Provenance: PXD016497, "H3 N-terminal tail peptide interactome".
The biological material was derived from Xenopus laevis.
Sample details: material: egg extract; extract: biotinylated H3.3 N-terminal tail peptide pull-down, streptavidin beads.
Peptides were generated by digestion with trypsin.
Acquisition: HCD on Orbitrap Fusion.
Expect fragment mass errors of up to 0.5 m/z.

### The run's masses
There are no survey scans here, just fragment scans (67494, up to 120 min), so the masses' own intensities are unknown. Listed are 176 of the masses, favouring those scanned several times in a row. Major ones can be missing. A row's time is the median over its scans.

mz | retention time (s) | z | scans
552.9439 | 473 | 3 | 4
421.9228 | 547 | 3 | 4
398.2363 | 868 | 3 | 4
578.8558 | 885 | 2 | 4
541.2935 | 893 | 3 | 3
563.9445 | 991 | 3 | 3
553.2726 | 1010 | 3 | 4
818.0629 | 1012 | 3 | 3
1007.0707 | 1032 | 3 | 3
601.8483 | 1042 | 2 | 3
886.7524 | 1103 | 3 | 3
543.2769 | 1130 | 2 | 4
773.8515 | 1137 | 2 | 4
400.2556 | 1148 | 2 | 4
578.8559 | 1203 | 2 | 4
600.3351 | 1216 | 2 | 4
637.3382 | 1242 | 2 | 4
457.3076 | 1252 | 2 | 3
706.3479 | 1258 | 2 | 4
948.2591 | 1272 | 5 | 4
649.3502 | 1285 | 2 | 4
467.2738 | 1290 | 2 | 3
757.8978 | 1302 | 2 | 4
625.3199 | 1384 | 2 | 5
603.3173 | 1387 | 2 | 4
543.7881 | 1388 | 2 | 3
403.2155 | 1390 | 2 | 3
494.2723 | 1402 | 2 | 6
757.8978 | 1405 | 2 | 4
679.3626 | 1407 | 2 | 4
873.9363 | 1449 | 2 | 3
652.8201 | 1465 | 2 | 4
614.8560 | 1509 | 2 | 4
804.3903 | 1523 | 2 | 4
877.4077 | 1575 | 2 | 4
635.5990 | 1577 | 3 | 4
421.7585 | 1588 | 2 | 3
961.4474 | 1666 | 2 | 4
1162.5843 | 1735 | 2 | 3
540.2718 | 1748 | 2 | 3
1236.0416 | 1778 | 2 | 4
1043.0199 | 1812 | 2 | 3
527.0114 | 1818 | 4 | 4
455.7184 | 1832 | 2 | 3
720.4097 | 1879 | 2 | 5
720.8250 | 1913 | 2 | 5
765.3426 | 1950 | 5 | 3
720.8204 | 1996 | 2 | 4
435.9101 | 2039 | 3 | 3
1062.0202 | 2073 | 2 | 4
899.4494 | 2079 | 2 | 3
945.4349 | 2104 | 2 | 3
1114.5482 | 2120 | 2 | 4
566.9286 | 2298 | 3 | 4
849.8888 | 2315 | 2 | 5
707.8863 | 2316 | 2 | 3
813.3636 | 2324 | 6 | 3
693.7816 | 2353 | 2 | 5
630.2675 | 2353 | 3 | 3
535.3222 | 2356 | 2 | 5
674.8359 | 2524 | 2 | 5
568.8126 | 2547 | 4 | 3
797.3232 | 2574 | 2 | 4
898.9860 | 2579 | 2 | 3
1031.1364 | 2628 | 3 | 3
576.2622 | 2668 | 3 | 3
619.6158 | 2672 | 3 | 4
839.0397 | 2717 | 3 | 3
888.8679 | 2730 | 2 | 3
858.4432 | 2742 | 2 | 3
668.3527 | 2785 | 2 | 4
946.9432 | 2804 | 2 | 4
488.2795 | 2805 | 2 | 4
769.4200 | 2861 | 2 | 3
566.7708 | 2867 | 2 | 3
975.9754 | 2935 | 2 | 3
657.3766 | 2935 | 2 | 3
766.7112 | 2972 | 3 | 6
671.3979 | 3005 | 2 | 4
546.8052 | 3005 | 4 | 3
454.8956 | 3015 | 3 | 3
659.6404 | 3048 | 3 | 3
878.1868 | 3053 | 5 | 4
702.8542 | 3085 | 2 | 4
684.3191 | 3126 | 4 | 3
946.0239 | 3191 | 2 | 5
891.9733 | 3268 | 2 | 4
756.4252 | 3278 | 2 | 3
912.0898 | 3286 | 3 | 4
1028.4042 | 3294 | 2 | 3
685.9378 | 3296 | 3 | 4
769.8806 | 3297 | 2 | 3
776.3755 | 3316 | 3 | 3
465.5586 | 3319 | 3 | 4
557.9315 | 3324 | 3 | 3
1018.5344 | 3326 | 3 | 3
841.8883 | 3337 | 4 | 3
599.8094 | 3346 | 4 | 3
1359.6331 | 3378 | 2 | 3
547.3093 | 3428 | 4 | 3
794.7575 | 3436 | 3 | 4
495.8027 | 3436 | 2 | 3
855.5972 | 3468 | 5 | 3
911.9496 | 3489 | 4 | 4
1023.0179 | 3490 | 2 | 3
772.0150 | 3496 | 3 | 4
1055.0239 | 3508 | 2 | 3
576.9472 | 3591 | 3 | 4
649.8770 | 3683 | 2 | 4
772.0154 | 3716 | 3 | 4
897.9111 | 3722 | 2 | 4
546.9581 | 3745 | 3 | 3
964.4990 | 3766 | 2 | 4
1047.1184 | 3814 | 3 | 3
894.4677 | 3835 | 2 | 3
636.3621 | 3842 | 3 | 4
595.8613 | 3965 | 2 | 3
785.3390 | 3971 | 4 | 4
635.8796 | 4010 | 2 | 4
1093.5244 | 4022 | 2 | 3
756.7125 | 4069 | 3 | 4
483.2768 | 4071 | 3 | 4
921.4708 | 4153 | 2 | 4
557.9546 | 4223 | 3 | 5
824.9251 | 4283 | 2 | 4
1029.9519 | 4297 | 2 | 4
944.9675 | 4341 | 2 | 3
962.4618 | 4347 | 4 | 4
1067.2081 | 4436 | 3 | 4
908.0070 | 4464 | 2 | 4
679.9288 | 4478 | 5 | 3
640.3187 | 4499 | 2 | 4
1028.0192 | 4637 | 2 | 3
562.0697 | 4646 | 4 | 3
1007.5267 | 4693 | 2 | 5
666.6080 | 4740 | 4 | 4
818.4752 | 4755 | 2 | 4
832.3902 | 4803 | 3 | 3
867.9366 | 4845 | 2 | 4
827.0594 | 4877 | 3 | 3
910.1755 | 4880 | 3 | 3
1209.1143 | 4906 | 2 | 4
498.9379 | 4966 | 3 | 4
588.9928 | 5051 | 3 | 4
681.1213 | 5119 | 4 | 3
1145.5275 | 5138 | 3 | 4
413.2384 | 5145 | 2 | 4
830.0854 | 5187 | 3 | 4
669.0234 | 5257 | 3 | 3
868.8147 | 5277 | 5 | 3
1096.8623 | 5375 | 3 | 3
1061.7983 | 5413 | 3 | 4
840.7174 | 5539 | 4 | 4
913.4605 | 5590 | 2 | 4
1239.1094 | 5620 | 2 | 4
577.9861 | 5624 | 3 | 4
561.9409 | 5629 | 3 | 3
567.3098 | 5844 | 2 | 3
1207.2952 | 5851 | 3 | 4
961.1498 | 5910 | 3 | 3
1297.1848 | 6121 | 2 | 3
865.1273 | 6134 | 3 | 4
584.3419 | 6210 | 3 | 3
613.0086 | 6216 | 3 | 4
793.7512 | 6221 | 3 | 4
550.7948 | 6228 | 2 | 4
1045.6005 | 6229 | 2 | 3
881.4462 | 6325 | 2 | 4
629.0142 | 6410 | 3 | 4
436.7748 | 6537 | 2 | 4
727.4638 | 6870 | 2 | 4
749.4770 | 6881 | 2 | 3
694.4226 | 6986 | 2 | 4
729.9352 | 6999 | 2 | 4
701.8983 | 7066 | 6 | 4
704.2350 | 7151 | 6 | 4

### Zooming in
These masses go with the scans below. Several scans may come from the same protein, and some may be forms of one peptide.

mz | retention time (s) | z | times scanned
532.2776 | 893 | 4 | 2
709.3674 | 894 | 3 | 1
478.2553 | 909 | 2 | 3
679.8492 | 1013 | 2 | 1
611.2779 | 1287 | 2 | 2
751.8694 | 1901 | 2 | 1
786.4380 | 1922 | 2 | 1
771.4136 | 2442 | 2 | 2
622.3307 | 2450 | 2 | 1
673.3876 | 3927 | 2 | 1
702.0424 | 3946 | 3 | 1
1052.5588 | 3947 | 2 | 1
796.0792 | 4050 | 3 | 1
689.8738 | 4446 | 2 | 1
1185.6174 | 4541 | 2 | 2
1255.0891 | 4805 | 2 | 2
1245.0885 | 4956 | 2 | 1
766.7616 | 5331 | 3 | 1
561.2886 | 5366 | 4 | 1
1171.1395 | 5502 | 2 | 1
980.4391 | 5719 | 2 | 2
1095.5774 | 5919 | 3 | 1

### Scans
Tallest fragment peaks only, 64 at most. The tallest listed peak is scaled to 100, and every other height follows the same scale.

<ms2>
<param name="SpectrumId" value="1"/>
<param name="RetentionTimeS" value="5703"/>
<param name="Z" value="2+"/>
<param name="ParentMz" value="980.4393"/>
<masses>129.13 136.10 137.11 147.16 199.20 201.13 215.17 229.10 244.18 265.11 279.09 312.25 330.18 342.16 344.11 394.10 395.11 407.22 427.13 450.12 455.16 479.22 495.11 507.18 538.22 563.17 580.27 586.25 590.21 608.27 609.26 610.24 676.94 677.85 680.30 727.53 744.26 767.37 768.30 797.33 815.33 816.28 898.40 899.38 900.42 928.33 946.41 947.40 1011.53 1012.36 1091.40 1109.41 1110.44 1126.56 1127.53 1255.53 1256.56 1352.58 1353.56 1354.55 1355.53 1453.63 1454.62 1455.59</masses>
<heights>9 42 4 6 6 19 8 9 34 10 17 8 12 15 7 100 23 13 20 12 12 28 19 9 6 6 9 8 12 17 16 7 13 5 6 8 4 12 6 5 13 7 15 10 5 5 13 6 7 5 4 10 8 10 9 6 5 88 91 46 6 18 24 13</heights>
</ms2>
Top hit: YDDITPEDIMSAAMYPK [99%]
Source protein: Pyruvate carboxylase (LOC108715122, A0A1L8GCZ4)
Marked peaks: {"147.16": "y1", "244.18": "y2", "407.22": "y3", "538.22": "y4", "609.26": "y5", "680.30": "y6", "767.37": "y7", "898.40": "y8", "1011.53": "y9", "1126.56": "y10", "1255.53": "y11", "1352.58": "y12", "676.94": "y12^2", "1453.63": "y13", "727.53": "y13^2", "279.09": "b2", "394.10": "b3", "507.18": "b4", "608.27": "b5", "129.13": "y1-H2O", "1109.41": "y10-NH3", "590.21": "b5-H2O", "479.22": "a4", "580.27": "a5", "395.11": "b3 iso1", "610.24": "y5 iso1", "768.30": "y7 iso1", "899.38": "y8 iso1", "1012.36": "y9 iso1", "1110.44": "y10-NH3 iso1", "1127.53": "y10 iso1", "1256.56": "y11 iso1", "1353.56": "y12 iso1"}

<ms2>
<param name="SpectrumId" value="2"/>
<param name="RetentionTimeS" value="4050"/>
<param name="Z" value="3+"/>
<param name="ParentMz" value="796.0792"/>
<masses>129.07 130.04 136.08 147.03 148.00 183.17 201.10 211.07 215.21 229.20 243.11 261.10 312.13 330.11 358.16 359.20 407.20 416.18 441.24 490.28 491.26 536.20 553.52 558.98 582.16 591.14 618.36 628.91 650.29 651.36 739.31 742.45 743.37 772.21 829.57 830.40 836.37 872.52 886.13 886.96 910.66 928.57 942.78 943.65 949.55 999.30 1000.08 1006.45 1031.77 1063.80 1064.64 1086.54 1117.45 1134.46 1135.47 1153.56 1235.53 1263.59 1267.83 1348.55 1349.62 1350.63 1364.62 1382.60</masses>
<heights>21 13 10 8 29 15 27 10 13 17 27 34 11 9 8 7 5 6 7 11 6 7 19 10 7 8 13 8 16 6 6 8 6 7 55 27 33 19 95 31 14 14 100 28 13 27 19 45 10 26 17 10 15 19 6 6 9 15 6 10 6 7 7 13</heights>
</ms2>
Top hit: KVYVKPDM(+15.99)HLEGEDLLLEIE [99%]
Source protein: Pyruvate carboxylase (LOC108715122, A0A1L8GCZ4)
Marked peaks: {"148.00": "y1", "261.10": "y2", "836.37": "y14^2", "490.28": "b4", "618.36": "b5", "358.16": "b6^2", "772.21": "b13^2", "829.57": "b14^2", "553.52": "b14^3", "886.13": "b15^2", "591.14": "b15^3", "942.78": "b16^2", "628.91": "b16^3", "999.30": "b17^2", "1063.80": "b18^2", "243.11": "y2-H2O", "211.07": "b2-NH3", "1086.54": "a9", "136.08": "imm Y"}

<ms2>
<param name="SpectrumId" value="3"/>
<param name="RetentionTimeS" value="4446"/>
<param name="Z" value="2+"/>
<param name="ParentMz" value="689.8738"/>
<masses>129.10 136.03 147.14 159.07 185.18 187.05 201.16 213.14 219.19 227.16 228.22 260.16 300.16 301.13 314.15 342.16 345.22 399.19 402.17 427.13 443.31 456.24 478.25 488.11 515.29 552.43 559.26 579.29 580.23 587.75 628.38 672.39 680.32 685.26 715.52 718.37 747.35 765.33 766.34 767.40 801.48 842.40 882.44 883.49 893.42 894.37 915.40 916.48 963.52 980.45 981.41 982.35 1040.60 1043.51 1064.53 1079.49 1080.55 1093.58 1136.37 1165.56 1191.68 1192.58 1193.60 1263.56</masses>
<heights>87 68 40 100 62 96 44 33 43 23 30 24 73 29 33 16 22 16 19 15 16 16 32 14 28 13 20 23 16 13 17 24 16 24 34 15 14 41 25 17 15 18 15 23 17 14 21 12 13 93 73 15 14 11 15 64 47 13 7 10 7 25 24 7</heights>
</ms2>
Top hit: SVIVSQWTSMLK [99%]
Source protein: Transcription termination factor 2 (ttf2.S, A0A8J0UIA0)
Marked peaks: {"147.14": "y1", "260.16": "y2", "478.25": "y4", "579.29": "y5", "765.33": "y6", "893.42": "y7", "980.45": "y8", "1079.49": "y9", "1192.58": "y10", "187.05": "b2", "300.16": "b3", "399.19": "b4", "129.10": "y1-H2O", "747.35": "y6-H2O", "883.49": "b8-H2O", "766.34": "y6 iso1", "981.41": "y8 iso1", "1080.55": "y9 iso1"}

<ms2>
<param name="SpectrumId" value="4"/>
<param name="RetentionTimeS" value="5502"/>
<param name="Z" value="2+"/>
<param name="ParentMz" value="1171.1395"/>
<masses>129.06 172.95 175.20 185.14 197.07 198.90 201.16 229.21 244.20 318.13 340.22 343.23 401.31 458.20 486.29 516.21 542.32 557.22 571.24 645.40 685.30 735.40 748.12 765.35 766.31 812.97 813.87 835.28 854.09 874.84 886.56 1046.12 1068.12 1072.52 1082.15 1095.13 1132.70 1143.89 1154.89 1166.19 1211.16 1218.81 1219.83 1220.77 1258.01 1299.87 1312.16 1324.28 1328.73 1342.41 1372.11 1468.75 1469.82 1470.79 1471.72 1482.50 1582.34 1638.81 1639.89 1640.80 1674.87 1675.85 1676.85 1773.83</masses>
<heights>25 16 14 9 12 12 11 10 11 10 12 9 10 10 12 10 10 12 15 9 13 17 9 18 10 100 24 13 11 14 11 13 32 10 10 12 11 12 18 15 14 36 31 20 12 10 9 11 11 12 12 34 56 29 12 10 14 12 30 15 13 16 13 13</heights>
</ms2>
Top hit: TVGQAFVGLPDEAAVLKEDLLR [90%]
Source protein: Uncharacterized protein LOC108708239 (LOC108708239, A0A1L8HFH1)
Marked peaks: {"175.20": "y1", "401.31": "y3", "516.21": "y4", "645.40": "y5", "886.56": "y7", "1468.75": "y13", "1638.81": "y15", "201.16": "b2", "685.30": "b7-H2O", "1328.73": "a14"}

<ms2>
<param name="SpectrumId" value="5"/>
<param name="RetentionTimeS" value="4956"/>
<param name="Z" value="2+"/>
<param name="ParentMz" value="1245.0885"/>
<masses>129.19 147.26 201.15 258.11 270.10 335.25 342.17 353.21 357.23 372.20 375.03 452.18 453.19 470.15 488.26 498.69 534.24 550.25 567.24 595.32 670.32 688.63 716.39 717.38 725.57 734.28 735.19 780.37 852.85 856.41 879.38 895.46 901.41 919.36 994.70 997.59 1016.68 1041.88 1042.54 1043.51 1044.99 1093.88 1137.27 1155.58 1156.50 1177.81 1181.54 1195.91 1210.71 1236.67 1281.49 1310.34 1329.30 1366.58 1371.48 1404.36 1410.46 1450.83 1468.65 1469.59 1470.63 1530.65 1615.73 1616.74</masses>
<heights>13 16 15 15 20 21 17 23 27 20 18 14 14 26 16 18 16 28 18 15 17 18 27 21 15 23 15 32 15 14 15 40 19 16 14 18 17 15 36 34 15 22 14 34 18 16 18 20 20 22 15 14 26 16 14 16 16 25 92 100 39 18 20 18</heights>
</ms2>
Top hit: STVSLNGTNFPSELFDTESQSTK [99%]
Source protein: Transcription termination factor 2 (ttf2.S, A0A8J0UIA0)
Marked peaks: {"147.26": "y1", "335.25": "y3", "550.25": "y5", "780.37": "y7", "895.46": "y8", "1042.54": "y9", "1155.58": "y10", "1468.65": "y13", "1615.73": "y14", "488.26": "b5", "129.19": "y1-H2O", "270.10": "b3-H2O", "357.23": "b4-H2O", "856.41": "b9-H2O", "1156.50": "y10 iso1", "1469.59": "y13 iso1", "1616.74": "y14 iso1"}

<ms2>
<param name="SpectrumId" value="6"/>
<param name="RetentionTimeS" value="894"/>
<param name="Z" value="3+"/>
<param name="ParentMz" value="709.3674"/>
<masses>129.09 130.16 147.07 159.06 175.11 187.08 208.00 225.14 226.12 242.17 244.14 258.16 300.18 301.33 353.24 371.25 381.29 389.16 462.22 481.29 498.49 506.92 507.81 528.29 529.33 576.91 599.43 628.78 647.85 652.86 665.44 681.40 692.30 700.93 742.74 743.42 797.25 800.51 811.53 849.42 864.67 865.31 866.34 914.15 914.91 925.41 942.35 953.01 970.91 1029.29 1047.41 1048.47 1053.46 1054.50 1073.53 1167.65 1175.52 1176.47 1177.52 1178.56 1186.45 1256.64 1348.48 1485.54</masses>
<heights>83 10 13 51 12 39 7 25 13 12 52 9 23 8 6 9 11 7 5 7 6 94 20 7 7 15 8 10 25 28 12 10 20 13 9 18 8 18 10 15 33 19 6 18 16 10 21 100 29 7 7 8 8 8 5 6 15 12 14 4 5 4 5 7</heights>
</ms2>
Top hit: SVLVKDTQAMKEMHFHPK [99%]
Source protein: Pyruvate carboxylase (LOC108715122, A0A1L8GCZ4)
Marked peaks: {"147.07": "y1", "244.14": "y2", "381.29": "y3", "528.29": "y4", "665.44": "y5", "925.41": "y7", "1053.46": "y8", "628.78": "y10^2", "692.30": "y11^2", "742.74": "y12^2", "800.51": "y13^2", "864.67": "y14^2", "914.15": "y15^2", "970.91": "y16^2", "187.08": "b2", "300.18": "b3", "743.42": "b7", "1073.53": "b10", "129.09": "y1-H2O", "159.06": "a2", "371.25": "a4", "576.91": "y14^3 or b15-H2O^3", "942.35": "b9 or b16^2"}

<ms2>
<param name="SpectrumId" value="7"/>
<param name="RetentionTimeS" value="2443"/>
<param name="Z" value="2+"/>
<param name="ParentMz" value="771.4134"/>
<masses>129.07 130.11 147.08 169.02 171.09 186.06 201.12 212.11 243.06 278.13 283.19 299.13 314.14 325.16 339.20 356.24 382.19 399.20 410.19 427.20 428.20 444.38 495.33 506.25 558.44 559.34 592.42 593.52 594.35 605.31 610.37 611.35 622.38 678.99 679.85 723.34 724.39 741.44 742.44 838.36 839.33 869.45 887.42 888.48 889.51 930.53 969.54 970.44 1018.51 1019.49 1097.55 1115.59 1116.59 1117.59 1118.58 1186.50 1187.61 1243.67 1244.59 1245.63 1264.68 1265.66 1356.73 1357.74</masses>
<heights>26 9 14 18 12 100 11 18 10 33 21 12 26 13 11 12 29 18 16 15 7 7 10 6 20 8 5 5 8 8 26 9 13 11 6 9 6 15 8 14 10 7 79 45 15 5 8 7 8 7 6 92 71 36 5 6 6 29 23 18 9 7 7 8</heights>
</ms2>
Top hit: GQIGAPMPGKVIDMK [99%]
Source protein: Pyruvate carboxylase (LOC108715122, A0A1L8GCZ4)
Marked peaks: {"147.08": "y1", "278.13": "y2", "605.31": "y5", "887.42": "y8", "444.38": "y8^2", "1115.59": "y10", "558.44": "y10^2", "1186.50": "y11", "1243.67": "y12", "622.38": "y12^2", "1356.73": "y13", "678.99": "y13^2", "186.06": "b2", "299.13": "b3", "356.24": "b4", "427.20": "b5", "1264.68": "b13", "129.07": "y1-H2O", "869.45": "y8-H2O", "1097.55": "y10-H2O", "169.02": "b2-NH3", "339.20": "b4-NH3", "410.19": "b5-NH3", "399.20": "a5", "888.48": "y8 iso1", "1116.59": "y10 iso1", "1244.59": "y12 iso1", "1265.66": "b13 iso1"}

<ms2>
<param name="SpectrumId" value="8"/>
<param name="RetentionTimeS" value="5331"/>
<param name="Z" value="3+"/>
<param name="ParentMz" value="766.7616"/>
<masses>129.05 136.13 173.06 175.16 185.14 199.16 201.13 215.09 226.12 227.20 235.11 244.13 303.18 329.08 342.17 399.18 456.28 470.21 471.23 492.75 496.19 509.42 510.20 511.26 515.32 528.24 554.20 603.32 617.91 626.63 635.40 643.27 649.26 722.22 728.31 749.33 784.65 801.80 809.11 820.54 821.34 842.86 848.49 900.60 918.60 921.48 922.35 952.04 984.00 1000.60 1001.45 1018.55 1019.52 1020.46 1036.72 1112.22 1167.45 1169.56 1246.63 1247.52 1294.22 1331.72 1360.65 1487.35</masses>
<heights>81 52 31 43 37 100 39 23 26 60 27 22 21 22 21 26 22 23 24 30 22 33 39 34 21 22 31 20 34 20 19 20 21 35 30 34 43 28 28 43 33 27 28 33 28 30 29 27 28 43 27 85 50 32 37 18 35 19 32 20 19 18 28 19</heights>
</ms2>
Top hit: LLAEAALEKLDLPTAEQAFVR [99%]
Source protein: WD repeat-containing protein 35 (wdr35.S, A0A1L8G5F0)
Marked peaks: {"175.16": "y1", "749.33": "y6", "820.54": "y7", "921.48": "y8", "1018.55": "y9", "1246.63": "y11", "809.11": "y14^2", "1036.72": "y19^2", "227.20": "b2", "603.32": "y5-NH3", "199.16": "a2", "470.21": "b9^2 or a5", "1019.52": "y9 iso1", "1247.52": "y11 iso1"}

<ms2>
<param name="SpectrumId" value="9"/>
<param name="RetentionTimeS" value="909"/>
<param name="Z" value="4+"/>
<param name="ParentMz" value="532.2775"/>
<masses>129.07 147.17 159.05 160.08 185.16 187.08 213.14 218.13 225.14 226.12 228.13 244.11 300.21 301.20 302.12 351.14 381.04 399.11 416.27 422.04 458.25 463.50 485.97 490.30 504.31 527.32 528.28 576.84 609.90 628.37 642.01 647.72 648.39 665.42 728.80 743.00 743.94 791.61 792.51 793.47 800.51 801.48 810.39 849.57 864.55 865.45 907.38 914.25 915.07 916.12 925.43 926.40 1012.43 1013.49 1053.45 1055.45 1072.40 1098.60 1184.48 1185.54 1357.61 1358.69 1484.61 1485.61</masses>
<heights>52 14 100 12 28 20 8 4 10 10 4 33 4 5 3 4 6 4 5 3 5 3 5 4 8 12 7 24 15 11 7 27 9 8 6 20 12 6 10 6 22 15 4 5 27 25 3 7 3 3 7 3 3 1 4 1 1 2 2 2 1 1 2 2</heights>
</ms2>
The same neutral mass as scan 6, at another charge and at about the same time. Shared peaks include that scan's y2, y5, y7, y8, y10^2, y12^2, y13^2 and y15^2.
Top hit: SVLVKDTQAMKEMHFHPK [99%]
Source protein: Pyruvate carboxylase (LOC108715122, A0A1L8GCZ4)
Marked peaks: {"147.17": "y1", "244.11": "y2", "665.42": "y5", "925.43": "y7", "1053.45": "y8", "1184.48": "y9", "628.37": "y10^2", "1484.61": "y12", "743.00": "y12^2", "800.51": "y13^2", "914.25": "y15^2", "609.90": "y15^3", "647.72": "y16^3", "187.08": "b2", "300.21": "b3", "399.11": "b4", "527.32": "b5", "129.07": "y1-H2O", "648.39": "y5-NH3", "907.38": "y7-H2O", "159.05": "a2", "576.84": "y14^3 or b15-H2O^3", "864.55": "y14^2 or b15-H2O^2", "926.40": "y7 iso1", "1185.54": "y9 iso1", "1485.61": "y12 iso1"}

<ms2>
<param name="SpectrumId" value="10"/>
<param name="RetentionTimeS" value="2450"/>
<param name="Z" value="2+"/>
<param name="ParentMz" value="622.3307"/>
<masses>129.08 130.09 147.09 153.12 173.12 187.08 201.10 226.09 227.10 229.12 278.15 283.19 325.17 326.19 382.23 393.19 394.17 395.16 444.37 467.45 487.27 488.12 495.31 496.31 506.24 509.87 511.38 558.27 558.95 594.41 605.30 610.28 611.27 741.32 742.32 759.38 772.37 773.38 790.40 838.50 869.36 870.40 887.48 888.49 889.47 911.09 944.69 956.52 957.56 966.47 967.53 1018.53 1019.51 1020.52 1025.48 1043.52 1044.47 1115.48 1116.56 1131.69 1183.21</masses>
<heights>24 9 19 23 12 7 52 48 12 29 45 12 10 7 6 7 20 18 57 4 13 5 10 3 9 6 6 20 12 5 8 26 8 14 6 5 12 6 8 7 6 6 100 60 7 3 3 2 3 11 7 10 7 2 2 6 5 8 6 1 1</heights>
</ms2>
Compared with scan 7, this peptide measures about 298.17 Da lighter. Shared peaks include scan 7's y1, y2, y5, y8, y8^2, y10 and y10^2. Shifted by that mass: scan 7's b5 to 129.08 (b2 here), b13 to 966.47 (b10 here).
Top hit: GAPMPGKVIDMK [99%]
Source protein: Pyruvate carboxylase (LOC108715122, A0A1L8GCZ4)
Marked peaks: {"147.09": "y1", "278.15": "y2", "393.19": "y3", "506.24": "y4", "605.30": "y5", "790.40": "y7", "887.48": "y8", "444.37": "y8^2", "1018.53": "y9", "509.87": "y9^2", "1115.48": "y10", "558.27": "y10^2", "129.08": "b2", "226.09": "b3", "966.47": "b10", "772.37": "y7-H2O", "888.49": "y8 iso1", "967.53": "b10 iso1", "1019.51": "y9 iso1", "1116.56": "y10 iso1"}

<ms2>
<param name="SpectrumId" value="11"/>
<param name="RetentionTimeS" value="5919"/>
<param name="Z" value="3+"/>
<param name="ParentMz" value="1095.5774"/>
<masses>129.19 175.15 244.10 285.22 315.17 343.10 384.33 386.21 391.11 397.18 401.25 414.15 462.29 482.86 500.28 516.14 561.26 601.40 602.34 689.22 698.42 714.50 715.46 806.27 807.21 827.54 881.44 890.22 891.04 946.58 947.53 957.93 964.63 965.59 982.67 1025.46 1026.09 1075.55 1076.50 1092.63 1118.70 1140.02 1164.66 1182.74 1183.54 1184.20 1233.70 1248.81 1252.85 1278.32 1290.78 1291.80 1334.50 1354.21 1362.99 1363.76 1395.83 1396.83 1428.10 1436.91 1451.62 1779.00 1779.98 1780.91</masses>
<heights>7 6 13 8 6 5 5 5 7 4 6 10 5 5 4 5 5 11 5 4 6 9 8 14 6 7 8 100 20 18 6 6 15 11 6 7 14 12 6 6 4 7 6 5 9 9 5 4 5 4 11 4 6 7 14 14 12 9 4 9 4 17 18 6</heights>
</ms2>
Top hit: VANEFGSSQSEVSALPASQGSSTVHILSLLLR [99%]
Source protein: Transcription termination factor 2 (ttf2.S, A0A8J0UIA0)
Marked peaks: {"175.15": "y1", "401.25": "y3", "601.40": "y5", "714.50": "y6", "827.54": "y7", "964.63": "y8", "482.86": "y8^2", "1164.66": "y10", "1395.83": "y13", "698.42": "y13^2", "806.27": "y15^2", "1779.00": "y17", "890.22": "y17^2", "1025.46": "y20^2", "1075.55": "y21^2", "1183.54": "y23^2", "1290.78": "y25^2", "1362.99": "y27^2", "285.22": "b3", "414.15": "b4", "561.26": "b5", "881.44": "b18^2", "384.33": "y3-NH3", "1233.70": "y11-H2O", "397.18": "b4-NH3", "386.21": "a4", "946.58": "y18^2 or y8-H2O", "602.34": "y5 iso1", "965.59": "y8 iso1", "1396.83": "y13 iso1", "1779.98": "y17 iso1"}

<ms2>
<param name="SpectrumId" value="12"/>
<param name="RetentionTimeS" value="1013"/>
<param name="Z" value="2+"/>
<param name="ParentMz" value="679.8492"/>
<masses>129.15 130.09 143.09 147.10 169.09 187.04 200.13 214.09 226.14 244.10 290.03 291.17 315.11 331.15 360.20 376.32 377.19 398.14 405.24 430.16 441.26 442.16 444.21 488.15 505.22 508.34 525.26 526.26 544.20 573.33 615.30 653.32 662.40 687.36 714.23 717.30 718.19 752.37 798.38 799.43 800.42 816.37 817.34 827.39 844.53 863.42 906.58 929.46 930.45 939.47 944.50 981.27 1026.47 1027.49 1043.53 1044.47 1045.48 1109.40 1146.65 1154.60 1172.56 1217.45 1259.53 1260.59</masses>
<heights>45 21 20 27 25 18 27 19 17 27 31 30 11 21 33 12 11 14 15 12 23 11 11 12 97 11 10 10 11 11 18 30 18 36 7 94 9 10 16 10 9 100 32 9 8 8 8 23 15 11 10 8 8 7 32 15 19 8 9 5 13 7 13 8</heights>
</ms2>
Top hit: VSENIENNVNVK [99%]
Source protein: Uncharacterized protein LOC108708239 (LOC108708239, A0A1L8HFH1)
Marked peaks: {"147.10": "y1", "360.20": "y3", "573.33": "y5", "687.36": "y6", "816.37": "y7", "929.46": "y8", "1043.53": "y9", "1172.56": "y10", "1259.53": "y11", "187.04": "b2", "430.16": "b4", "129.15": "y1-H2O", "441.26": "y4-H2O", "798.38": "y7-H2O", "1026.47": "y9-NH3", "1154.60": "y10-H2O", "169.09": "b2-H2O", "525.26": "b5-H2O", "526.26": "b5-NH3", "799.43": "y7-H2O iso1", "817.34": "y7 iso1", "930.45": "y8 iso1", "1044.47": "y9 iso1", "1260.59": "y11 iso1"}

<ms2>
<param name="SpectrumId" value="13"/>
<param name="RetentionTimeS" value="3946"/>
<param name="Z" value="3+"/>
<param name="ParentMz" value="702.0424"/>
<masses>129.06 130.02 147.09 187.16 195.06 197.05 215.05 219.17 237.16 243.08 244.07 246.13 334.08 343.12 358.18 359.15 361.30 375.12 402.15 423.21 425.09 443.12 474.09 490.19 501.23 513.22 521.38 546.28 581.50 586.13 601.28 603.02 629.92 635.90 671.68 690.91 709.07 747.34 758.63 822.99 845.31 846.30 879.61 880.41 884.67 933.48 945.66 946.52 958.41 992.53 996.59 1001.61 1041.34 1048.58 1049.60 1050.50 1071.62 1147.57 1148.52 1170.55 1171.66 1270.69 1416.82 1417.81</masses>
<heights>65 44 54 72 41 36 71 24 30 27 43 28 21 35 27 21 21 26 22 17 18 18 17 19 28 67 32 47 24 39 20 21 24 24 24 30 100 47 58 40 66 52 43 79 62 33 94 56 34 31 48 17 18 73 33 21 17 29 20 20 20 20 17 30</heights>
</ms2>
Top hit: LTMNEVFVEGRPQLETLK [99%]
Source protein: Serine/threonine-protein phosphatase (ppp3cb.L, A0A8J1MGY3)
Marked peaks: {"147.09": "y1", "361.30": "y3", "490.19": "y4", "521.38": "y9^2", "1170.55": "y10", "586.13": "y10^2", "1416.82": "y12", "709.07": "y12^2", "758.63": "y13^2", "822.99": "y14^2", "880.41": "y15^2", "945.66": "y16^2", "215.05": "b2", "129.06": "y1-H2O", "243.08": "y2-NH3", "443.12": "b4-NH3", "629.92": "b11-H2O^2", "187.16": "a2"}

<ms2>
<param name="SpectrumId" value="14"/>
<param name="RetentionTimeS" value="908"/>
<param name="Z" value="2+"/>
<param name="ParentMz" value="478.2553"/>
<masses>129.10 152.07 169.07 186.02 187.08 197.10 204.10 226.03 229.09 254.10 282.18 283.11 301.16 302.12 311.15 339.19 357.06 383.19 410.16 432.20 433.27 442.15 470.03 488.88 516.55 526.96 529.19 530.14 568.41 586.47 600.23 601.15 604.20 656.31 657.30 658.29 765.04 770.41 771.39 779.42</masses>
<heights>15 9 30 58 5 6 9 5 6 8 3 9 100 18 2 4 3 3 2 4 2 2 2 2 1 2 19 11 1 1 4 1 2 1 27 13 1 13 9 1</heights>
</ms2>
Relative to scan 7, the neutral mass is about 586.32 Da lighter. Shared peaks include scan 7's b2. Shifted by that mass: scan 7's y8 to 301.16 (y3 here), y10 to 529.19 (y5 here), y11 to 600.23 (y6 here), y12 to 657.30 (y7 here), y13 to 770.41 (y8 here).
Top hit: GQIGAPMPGK [99%]
Source protein: Pyruvate carboxylase (LOC108715122, A0A1L8GCZ4)
Marked peaks: {"204.10": "y2", "301.16": "y3", "432.20": "y4", "529.19": "y5", "600.23": "y6", "657.30": "y7", "770.41": "y8", "186.02": "b2", "129.10": "y1-H2O", "283.11": "y3-H2O", "169.07": "b2-NH3", "282.18": "b3-NH3", "339.19": "b4-NH3", "433.27": "y4 iso1", "601.15": "y6 iso1", "658.29": "y7 iso1"}

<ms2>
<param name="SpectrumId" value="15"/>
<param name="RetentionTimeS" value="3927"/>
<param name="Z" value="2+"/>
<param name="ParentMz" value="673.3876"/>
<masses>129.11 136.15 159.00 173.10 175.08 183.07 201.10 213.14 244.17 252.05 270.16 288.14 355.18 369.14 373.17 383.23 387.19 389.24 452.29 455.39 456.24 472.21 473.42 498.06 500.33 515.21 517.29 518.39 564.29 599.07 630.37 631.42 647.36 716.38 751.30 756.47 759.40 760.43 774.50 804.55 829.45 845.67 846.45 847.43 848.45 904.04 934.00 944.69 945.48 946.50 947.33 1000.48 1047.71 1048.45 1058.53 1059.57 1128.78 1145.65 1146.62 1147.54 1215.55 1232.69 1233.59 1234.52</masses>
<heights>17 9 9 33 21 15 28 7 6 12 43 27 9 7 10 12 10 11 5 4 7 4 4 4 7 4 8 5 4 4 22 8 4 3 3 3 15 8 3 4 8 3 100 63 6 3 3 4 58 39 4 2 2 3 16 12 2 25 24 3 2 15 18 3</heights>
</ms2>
Top hit: ISSLVSELQTIR [99%]
Source protein: Transcription termination factor 2 (ttf2.S, A0A8J0UIA0)
Marked peaks: {"175.08": "y1", "389.24": "y3", "517.29": "y4", "630.37": "y5", "759.40": "y6", "846.45": "y7", "945.48": "y8", "1145.65": "y10", "1232.69": "y11", "201.10": "b2", "500.33": "b5", "716.38": "b7", "1215.55": "y11-NH3", "183.07": "b2-H2O", "383.23": "b4-H2O", "173.10": "a2", "373.17": "a4", "472.21": "a5", "270.16": "b3-H2O or y2-H2O", "288.14": "b3 or y2", "1058.53": "b10 or y9", "631.42": "y5 iso1", "760.43": "y6 iso1", "847.43": "y7 iso1", "946.50": "y8 iso1"}

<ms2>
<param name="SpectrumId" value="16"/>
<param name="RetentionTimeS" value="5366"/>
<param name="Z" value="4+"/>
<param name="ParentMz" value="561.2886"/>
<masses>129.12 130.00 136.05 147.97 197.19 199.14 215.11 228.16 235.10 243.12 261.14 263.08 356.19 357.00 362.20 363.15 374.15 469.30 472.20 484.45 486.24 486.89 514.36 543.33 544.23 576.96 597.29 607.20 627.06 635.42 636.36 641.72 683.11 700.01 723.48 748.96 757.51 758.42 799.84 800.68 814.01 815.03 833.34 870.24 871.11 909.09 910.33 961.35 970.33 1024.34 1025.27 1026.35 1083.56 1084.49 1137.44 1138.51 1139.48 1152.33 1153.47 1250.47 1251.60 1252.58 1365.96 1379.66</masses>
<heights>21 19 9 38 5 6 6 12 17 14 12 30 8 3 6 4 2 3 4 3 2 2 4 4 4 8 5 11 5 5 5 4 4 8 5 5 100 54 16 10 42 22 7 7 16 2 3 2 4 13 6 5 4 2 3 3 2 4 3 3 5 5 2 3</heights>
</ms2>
Relative to scan 2, the neutral mass is about 144.09 Da lighter. The peaks in common include scan 2's y1 and y2. Moved by the same mass, divided by the ion's charge: scan 2's b13^2 to 700.01 (b12^2 here), b14^2 to 757.51 (b13^2 here), b15^2 to 814.01 (b14^2 here).
Top hit: VYVKPDMHLEGEDLLLEIE [99%]
Source protein: Pyruvate carboxylase (LOC108715122, A0A1L8GCZ4)
Marked peaks: {"147.97": "y1", "261.14": "y2", "263.08": "b2", "362.20": "b3", "833.34": "b7", "970.33": "b8", "1083.56": "b9", "607.20": "b10^2", "635.42": "b11^2", "700.01": "b12^2", "757.51": "b13^2", "814.01": "b14^2", "243.12": "y2-H2O", "472.20": "b4-H2O", "1251.60": "b11-H2O", "1252.58": "b11-NH3", "235.10": "a2", "136.05": "imm Y", "1084.49": "b9 iso1"}

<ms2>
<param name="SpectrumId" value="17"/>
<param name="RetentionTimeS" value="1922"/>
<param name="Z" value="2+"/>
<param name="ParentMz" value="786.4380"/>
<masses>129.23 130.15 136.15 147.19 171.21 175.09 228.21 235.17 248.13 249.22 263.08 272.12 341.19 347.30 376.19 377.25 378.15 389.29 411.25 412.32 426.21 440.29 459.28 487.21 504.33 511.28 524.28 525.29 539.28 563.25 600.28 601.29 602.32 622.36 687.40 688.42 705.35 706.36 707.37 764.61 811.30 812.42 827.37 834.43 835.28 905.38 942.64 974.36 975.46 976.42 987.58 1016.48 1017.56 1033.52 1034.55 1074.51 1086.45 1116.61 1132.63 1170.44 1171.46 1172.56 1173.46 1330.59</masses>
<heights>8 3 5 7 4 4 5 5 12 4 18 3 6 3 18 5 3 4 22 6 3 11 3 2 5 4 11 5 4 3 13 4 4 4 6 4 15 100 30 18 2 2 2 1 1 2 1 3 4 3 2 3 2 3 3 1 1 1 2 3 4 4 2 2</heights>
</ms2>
Top hit: TPQLVGAAVGYSRPR [90%]
Source protein: ATP synthase subunit g (LOC121396460, A0A8J1LF57)
Marked peaks: {"175.09": "y1", "272.12": "y2", "905.38": "y8", "1033.52": "y10", "687.40": "y13^2", "440.29": "b4", "539.28": "b5", "411.25": "y3-NH3", "1016.48": "y10-NH3", "171.21": "a2", "511.28": "a5", "136.15": "imm Y", "1017.56": "y10-NH3 iso1", "1034.55": "y10 iso1"}

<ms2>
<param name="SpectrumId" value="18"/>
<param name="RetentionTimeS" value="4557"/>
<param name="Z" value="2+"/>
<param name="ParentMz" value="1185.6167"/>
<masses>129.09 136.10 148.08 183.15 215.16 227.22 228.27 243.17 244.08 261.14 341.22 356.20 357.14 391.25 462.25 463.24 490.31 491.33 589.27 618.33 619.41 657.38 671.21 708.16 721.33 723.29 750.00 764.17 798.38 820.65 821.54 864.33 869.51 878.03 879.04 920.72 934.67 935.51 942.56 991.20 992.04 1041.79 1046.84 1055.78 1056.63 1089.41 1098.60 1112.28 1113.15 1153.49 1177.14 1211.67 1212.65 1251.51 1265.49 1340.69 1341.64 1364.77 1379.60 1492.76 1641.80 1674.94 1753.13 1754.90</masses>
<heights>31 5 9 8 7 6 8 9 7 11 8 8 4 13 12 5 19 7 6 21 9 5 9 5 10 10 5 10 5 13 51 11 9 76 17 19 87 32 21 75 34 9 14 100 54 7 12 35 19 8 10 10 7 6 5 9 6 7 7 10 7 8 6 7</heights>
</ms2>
Compared with scan 2, the neutral mass is about 16.00 Da lighter. Recurring here: scan 2's b4, b5, y1 and y2. Moved by the same mass, divided by the ion's charge: scan 2's b13^2 to 764.17, b14^2 to 821.54, b15^2 to 878.03, b16^2 to 934.67, b18^2 to 1055.78.
Top hit: KVYVKPDMHLEGEDLLLEIE [99%]
Source protein: Pyruvate carboxylase (LOC108715122, A0A1L8GCZ4)
Marked peaks: {"148.08": "y1", "261.14": "y2", "228.27": "b2", "391.25": "b3", "490.31": "b4", "618.33": "b5", "1098.60": "b9", "1211.67": "b10", "1340.69": "b11", "764.17": "b13^2", "1641.80": "b14", "821.54": "b14^2", "1754.90": "b15", "878.03": "b15^2", "934.67": "b16^2", "1055.78": "b18^2", "1112.28": "b19^2", "243.17": "y2-H2O", "1379.60": "b12-H2O", "462.25": "a4", "136.10": "imm Y", "491.33": "b4 iso1", "619.41": "b5 iso1", "1212.65": "b10 iso1", "1341.64": "b11 iso1"}

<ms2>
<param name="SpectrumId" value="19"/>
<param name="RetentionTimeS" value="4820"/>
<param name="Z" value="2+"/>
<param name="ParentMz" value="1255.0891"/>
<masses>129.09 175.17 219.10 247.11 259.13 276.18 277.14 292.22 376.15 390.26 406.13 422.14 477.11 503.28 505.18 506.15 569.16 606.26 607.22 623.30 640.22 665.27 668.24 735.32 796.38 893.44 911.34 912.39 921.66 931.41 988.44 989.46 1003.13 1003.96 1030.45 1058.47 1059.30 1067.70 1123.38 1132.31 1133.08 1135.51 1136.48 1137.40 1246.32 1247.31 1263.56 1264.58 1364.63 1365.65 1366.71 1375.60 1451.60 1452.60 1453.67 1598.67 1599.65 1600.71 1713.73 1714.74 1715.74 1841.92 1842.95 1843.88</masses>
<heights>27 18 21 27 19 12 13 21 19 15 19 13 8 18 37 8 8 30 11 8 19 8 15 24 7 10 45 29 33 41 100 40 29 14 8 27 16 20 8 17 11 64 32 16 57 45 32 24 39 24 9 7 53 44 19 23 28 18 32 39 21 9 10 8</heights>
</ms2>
Top hit: VFEEYKDFSTQFGPVECLNTR [99%]
Source protein: Pyruvate carboxylase (LOC108715122, A0A1L8GCZ4)
Marked peaks: {"175.17": "y1", "276.18": "y2", "390.26": "y3", "503.28": "y4", "606.26": "y5", "735.32": "y6", "931.41": "y8", "988.44": "y9", "1135.51": "y10", "1263.56": "y11", "1364.63": "y12", "1451.60": "y13", "1598.67": "y14", "1713.73": "y15", "1841.92": "y16", "921.66": "y16^2", "1003.13": "y17^2", "1067.70": "y18^2", "1132.31": "y19^2", "247.11": "b2", "376.15": "b3", "505.18": "b4", "668.24": "b5", "796.38": "b6", "911.34": "b7", "1058.47": "b8", "259.13": "y2-NH3", "623.30": "y11-H2O^2", "893.44": "b7-H2O", "219.10": "a2", "477.11": "a4", "640.22": "a5", "1030.45": "a8", "1246.32": "parent-H2O^2", "506.15": "b4 iso1", "607.22": "y5 iso1", "912.39": "b7 iso1", "989.46": "y9 iso1", "1059.30": "b8 iso1", "1136.48": "y10 iso1", "1264.58": "y11 iso1", "1365.65": "y12 iso1", "1452.60": "y13 iso1", "1714.74": "y15 iso1", "1842.95": "y16 iso1"}

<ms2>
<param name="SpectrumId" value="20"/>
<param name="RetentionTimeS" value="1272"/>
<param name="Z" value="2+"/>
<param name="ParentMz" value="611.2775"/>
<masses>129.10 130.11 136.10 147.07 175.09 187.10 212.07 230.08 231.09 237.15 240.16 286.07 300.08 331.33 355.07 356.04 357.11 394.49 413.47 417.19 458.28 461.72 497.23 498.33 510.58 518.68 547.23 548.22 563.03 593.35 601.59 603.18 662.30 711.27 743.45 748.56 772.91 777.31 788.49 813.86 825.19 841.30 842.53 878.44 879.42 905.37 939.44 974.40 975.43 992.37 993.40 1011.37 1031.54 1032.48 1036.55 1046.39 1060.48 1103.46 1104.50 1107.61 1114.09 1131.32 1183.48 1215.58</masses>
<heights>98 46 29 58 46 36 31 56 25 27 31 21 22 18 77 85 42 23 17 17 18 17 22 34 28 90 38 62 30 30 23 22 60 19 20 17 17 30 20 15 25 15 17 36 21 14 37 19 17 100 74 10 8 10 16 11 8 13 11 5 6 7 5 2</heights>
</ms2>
Top hit: TQNTDNPFER [95%]
Source protein: Transcription termination factor 2 (ttf2.S, A0A8J0UIA0)
Marked peaks: {"175.09": "y1", "548.22": "y4", "662.30": "y5", "777.31": "y6", "878.44": "y7", "992.37": "y8", "230.08": "b2", "286.07": "y2-H2O", "974.40": "y8-H2O", "1103.46": "y9-NH3", "212.07": "b2-H2O", "417.19": "a4", "879.42": "y7 iso1", "993.40": "y8 iso1"}

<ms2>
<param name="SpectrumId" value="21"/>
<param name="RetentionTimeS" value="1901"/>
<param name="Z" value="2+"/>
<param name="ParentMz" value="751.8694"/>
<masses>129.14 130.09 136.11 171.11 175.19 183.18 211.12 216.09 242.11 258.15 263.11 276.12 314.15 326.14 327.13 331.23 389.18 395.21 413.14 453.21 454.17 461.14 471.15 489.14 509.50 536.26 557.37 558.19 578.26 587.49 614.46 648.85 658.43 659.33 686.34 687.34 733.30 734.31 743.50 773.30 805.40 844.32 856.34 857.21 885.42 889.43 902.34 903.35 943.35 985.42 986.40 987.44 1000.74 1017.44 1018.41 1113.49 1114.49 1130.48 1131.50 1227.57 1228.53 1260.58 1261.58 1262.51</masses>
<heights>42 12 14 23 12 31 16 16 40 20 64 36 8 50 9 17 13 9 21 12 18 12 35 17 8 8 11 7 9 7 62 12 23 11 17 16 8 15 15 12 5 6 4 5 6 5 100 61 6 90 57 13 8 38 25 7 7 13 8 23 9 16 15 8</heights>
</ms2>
Top hit: STSPLDPNLNSTEK [99%]
Source protein: Serine/threonine-protein phosphatase (ppp3cb.L, A0A8J1MGY3)
Marked peaks: {"578.26": "y5", "805.40": "y7", "902.34": "y8", "1017.44": "y9", "509.50": "y9^2", "1130.48": "y10", "614.46": "y11^2", "129.14": "y1-H2O", "885.42": "y8-NH3", "1113.49": "y10-NH3", "648.85": "y12-H2O^2", "171.11": "b2-H2O", "258.15": "y2-H2O or b3-H2O", "276.12": "y2 or b3", "1227.57": "y11 or b12", "903.35": "y8 iso1", "1018.41": "y9 iso1", "1131.50": "y10 iso1"}

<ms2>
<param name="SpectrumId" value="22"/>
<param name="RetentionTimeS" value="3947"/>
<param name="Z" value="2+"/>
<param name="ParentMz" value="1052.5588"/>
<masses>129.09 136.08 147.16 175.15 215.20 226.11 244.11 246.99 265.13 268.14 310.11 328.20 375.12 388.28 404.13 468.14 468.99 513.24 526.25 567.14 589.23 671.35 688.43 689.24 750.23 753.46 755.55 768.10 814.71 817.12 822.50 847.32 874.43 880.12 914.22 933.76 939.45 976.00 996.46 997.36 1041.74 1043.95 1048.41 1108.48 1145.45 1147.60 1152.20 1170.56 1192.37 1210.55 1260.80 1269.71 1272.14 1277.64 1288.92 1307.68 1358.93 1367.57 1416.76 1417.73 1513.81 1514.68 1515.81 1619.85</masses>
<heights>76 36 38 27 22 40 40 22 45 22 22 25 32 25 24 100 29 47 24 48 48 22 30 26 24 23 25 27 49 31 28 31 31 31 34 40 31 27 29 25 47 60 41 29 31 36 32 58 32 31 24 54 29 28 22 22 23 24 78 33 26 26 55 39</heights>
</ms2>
Same neutral mass as scan 13, at another charge and at about the same time. The peaks in common include that scan's b2, y1, y10, y12 and y15^2.
Top hit: LTMNEVFVEGRPQLETLK [99%]
Source protein: Serine/threonine-protein phosphatase (ppp3cb.L, A0A8J1MGY3)
Marked peaks: {"147.16": "y1", "1041.74": "y9", "1170.56": "y10", "1269.71": "y11", "1416.76": "y12", "1515.81": "y13", "880.12": "y15^2", "996.46": "y17^2", "215.20": "b2", "589.23": "b5", "688.43": "b6", "129.09": "y1-H2O", "328.20": "b3-H2O", "671.35": "b6-NH3", "1417.73": "y12 iso1"}

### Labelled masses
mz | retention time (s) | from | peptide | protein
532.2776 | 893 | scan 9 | SVLVKDTQAMKEMHFHPK | Pyruvate carboxylase (A0A1L8GCZ4)
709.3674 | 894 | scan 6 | SVLVKDTQAMKEMHFHPK | Pyruvate carboxylase (A0A1L8GCZ4)
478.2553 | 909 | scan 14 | GQIGAPMPGK | Pyruvate carboxylase (A0A1L8GCZ4)
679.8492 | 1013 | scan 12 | VSENIENNVNVK | Uncharacterized protein LOC108708239 (A0A1L8HFH1)
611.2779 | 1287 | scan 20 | TQNTDNPFER | ttf2.S
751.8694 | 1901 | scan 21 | STSPLDPNLNSTEK | ppp3cb.L
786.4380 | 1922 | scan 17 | TPQLVGAAVGYSRPR | ATP synthase subunit g (A0A8J1LF57)
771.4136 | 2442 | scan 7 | GQIGAPMPGKVIDMK | Pyruvate carboxylase (A0A1L8GCZ4)
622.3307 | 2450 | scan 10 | GAPMPGKVIDMK | Pyruvate carboxylase (A0A1L8GCZ4)
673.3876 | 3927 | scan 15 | ISSLVSELQTIR | ttf2.S
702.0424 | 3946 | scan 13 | LTMNEVFVEGRPQLETLK | ppp3cb.L
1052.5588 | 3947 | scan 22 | LTMNEVFVEGRPQLETLK | ppp3cb.L
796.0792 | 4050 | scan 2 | KVYVKPDM(+15.99)HLEGEDLLLEIE | Pyruvate carboxylase (A0A1L8GCZ4)
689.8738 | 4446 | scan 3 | SVIVSQWTSMLK | ttf2.S
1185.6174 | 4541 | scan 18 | KVYVKPDMHLEGEDLLLEIE | Pyruvate carboxylase (A0A1L8GCZ4)
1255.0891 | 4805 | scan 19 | VFEEYKDFSTQFGPVECLNTR | Pyruvate carboxylase (A0A1L8GCZ4)
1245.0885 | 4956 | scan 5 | STVSLNGTNFPSELFDTESQSTK | ttf2.S
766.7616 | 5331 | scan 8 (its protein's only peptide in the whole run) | LLAEAALEKLDLPTAEQAFVR | wdr35.S (rests on one peptide)
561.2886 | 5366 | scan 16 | VYVKPDMHLEGEDLLLEIE | Pyruvate carboxylase (A0A1L8GCZ4)
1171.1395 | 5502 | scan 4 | TVGQAFVGLPDEAAVLKEDLLR | Uncharacterized protein LOC108708239 (A0A1L8HFH1)
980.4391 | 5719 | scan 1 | YDDITPEDIMSAAMYPK | Pyruvate carboxylase (A0A1L8GCZ4)
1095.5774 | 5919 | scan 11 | VANEFGSSQSEVSALPASQGSSTVHILSLLLR | ttf2.S

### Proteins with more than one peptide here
- Scans 1, 2, 6, 7, 9, 10, 14, 16, 18 and 19: 8 peptides of Pyruvate carboxylase (LOC108715122, A0A1L8GCZ4). These scans cover residues 998-1035, 1085-1102, 1109-1123 and 1158-1177 of its 1177 residues.
- Scans 3, 5, 11, 15 and 20: 5 peptides of Transcription termination factor 2 (ttf2.S, A0A8J0UIA0). These scans cover residues 906-947, 995-1029 and 1037-1048 of its 1188 residues.
- Scans 4 and 12: 2 peptides of Uncharacterized protein LOC108708239 (LOC108708239, A0A1L8HFH1). These scans cover residues 29-50 and 156-167 of its 253 residues.
- Scans 13, 21 and 22: 2 peptides of Serine/threonine-protein phosphatase (ppp3cb.L, A0A8J1MGY3). These scans cover residues 52-69 and 510-523 of its 531 residues.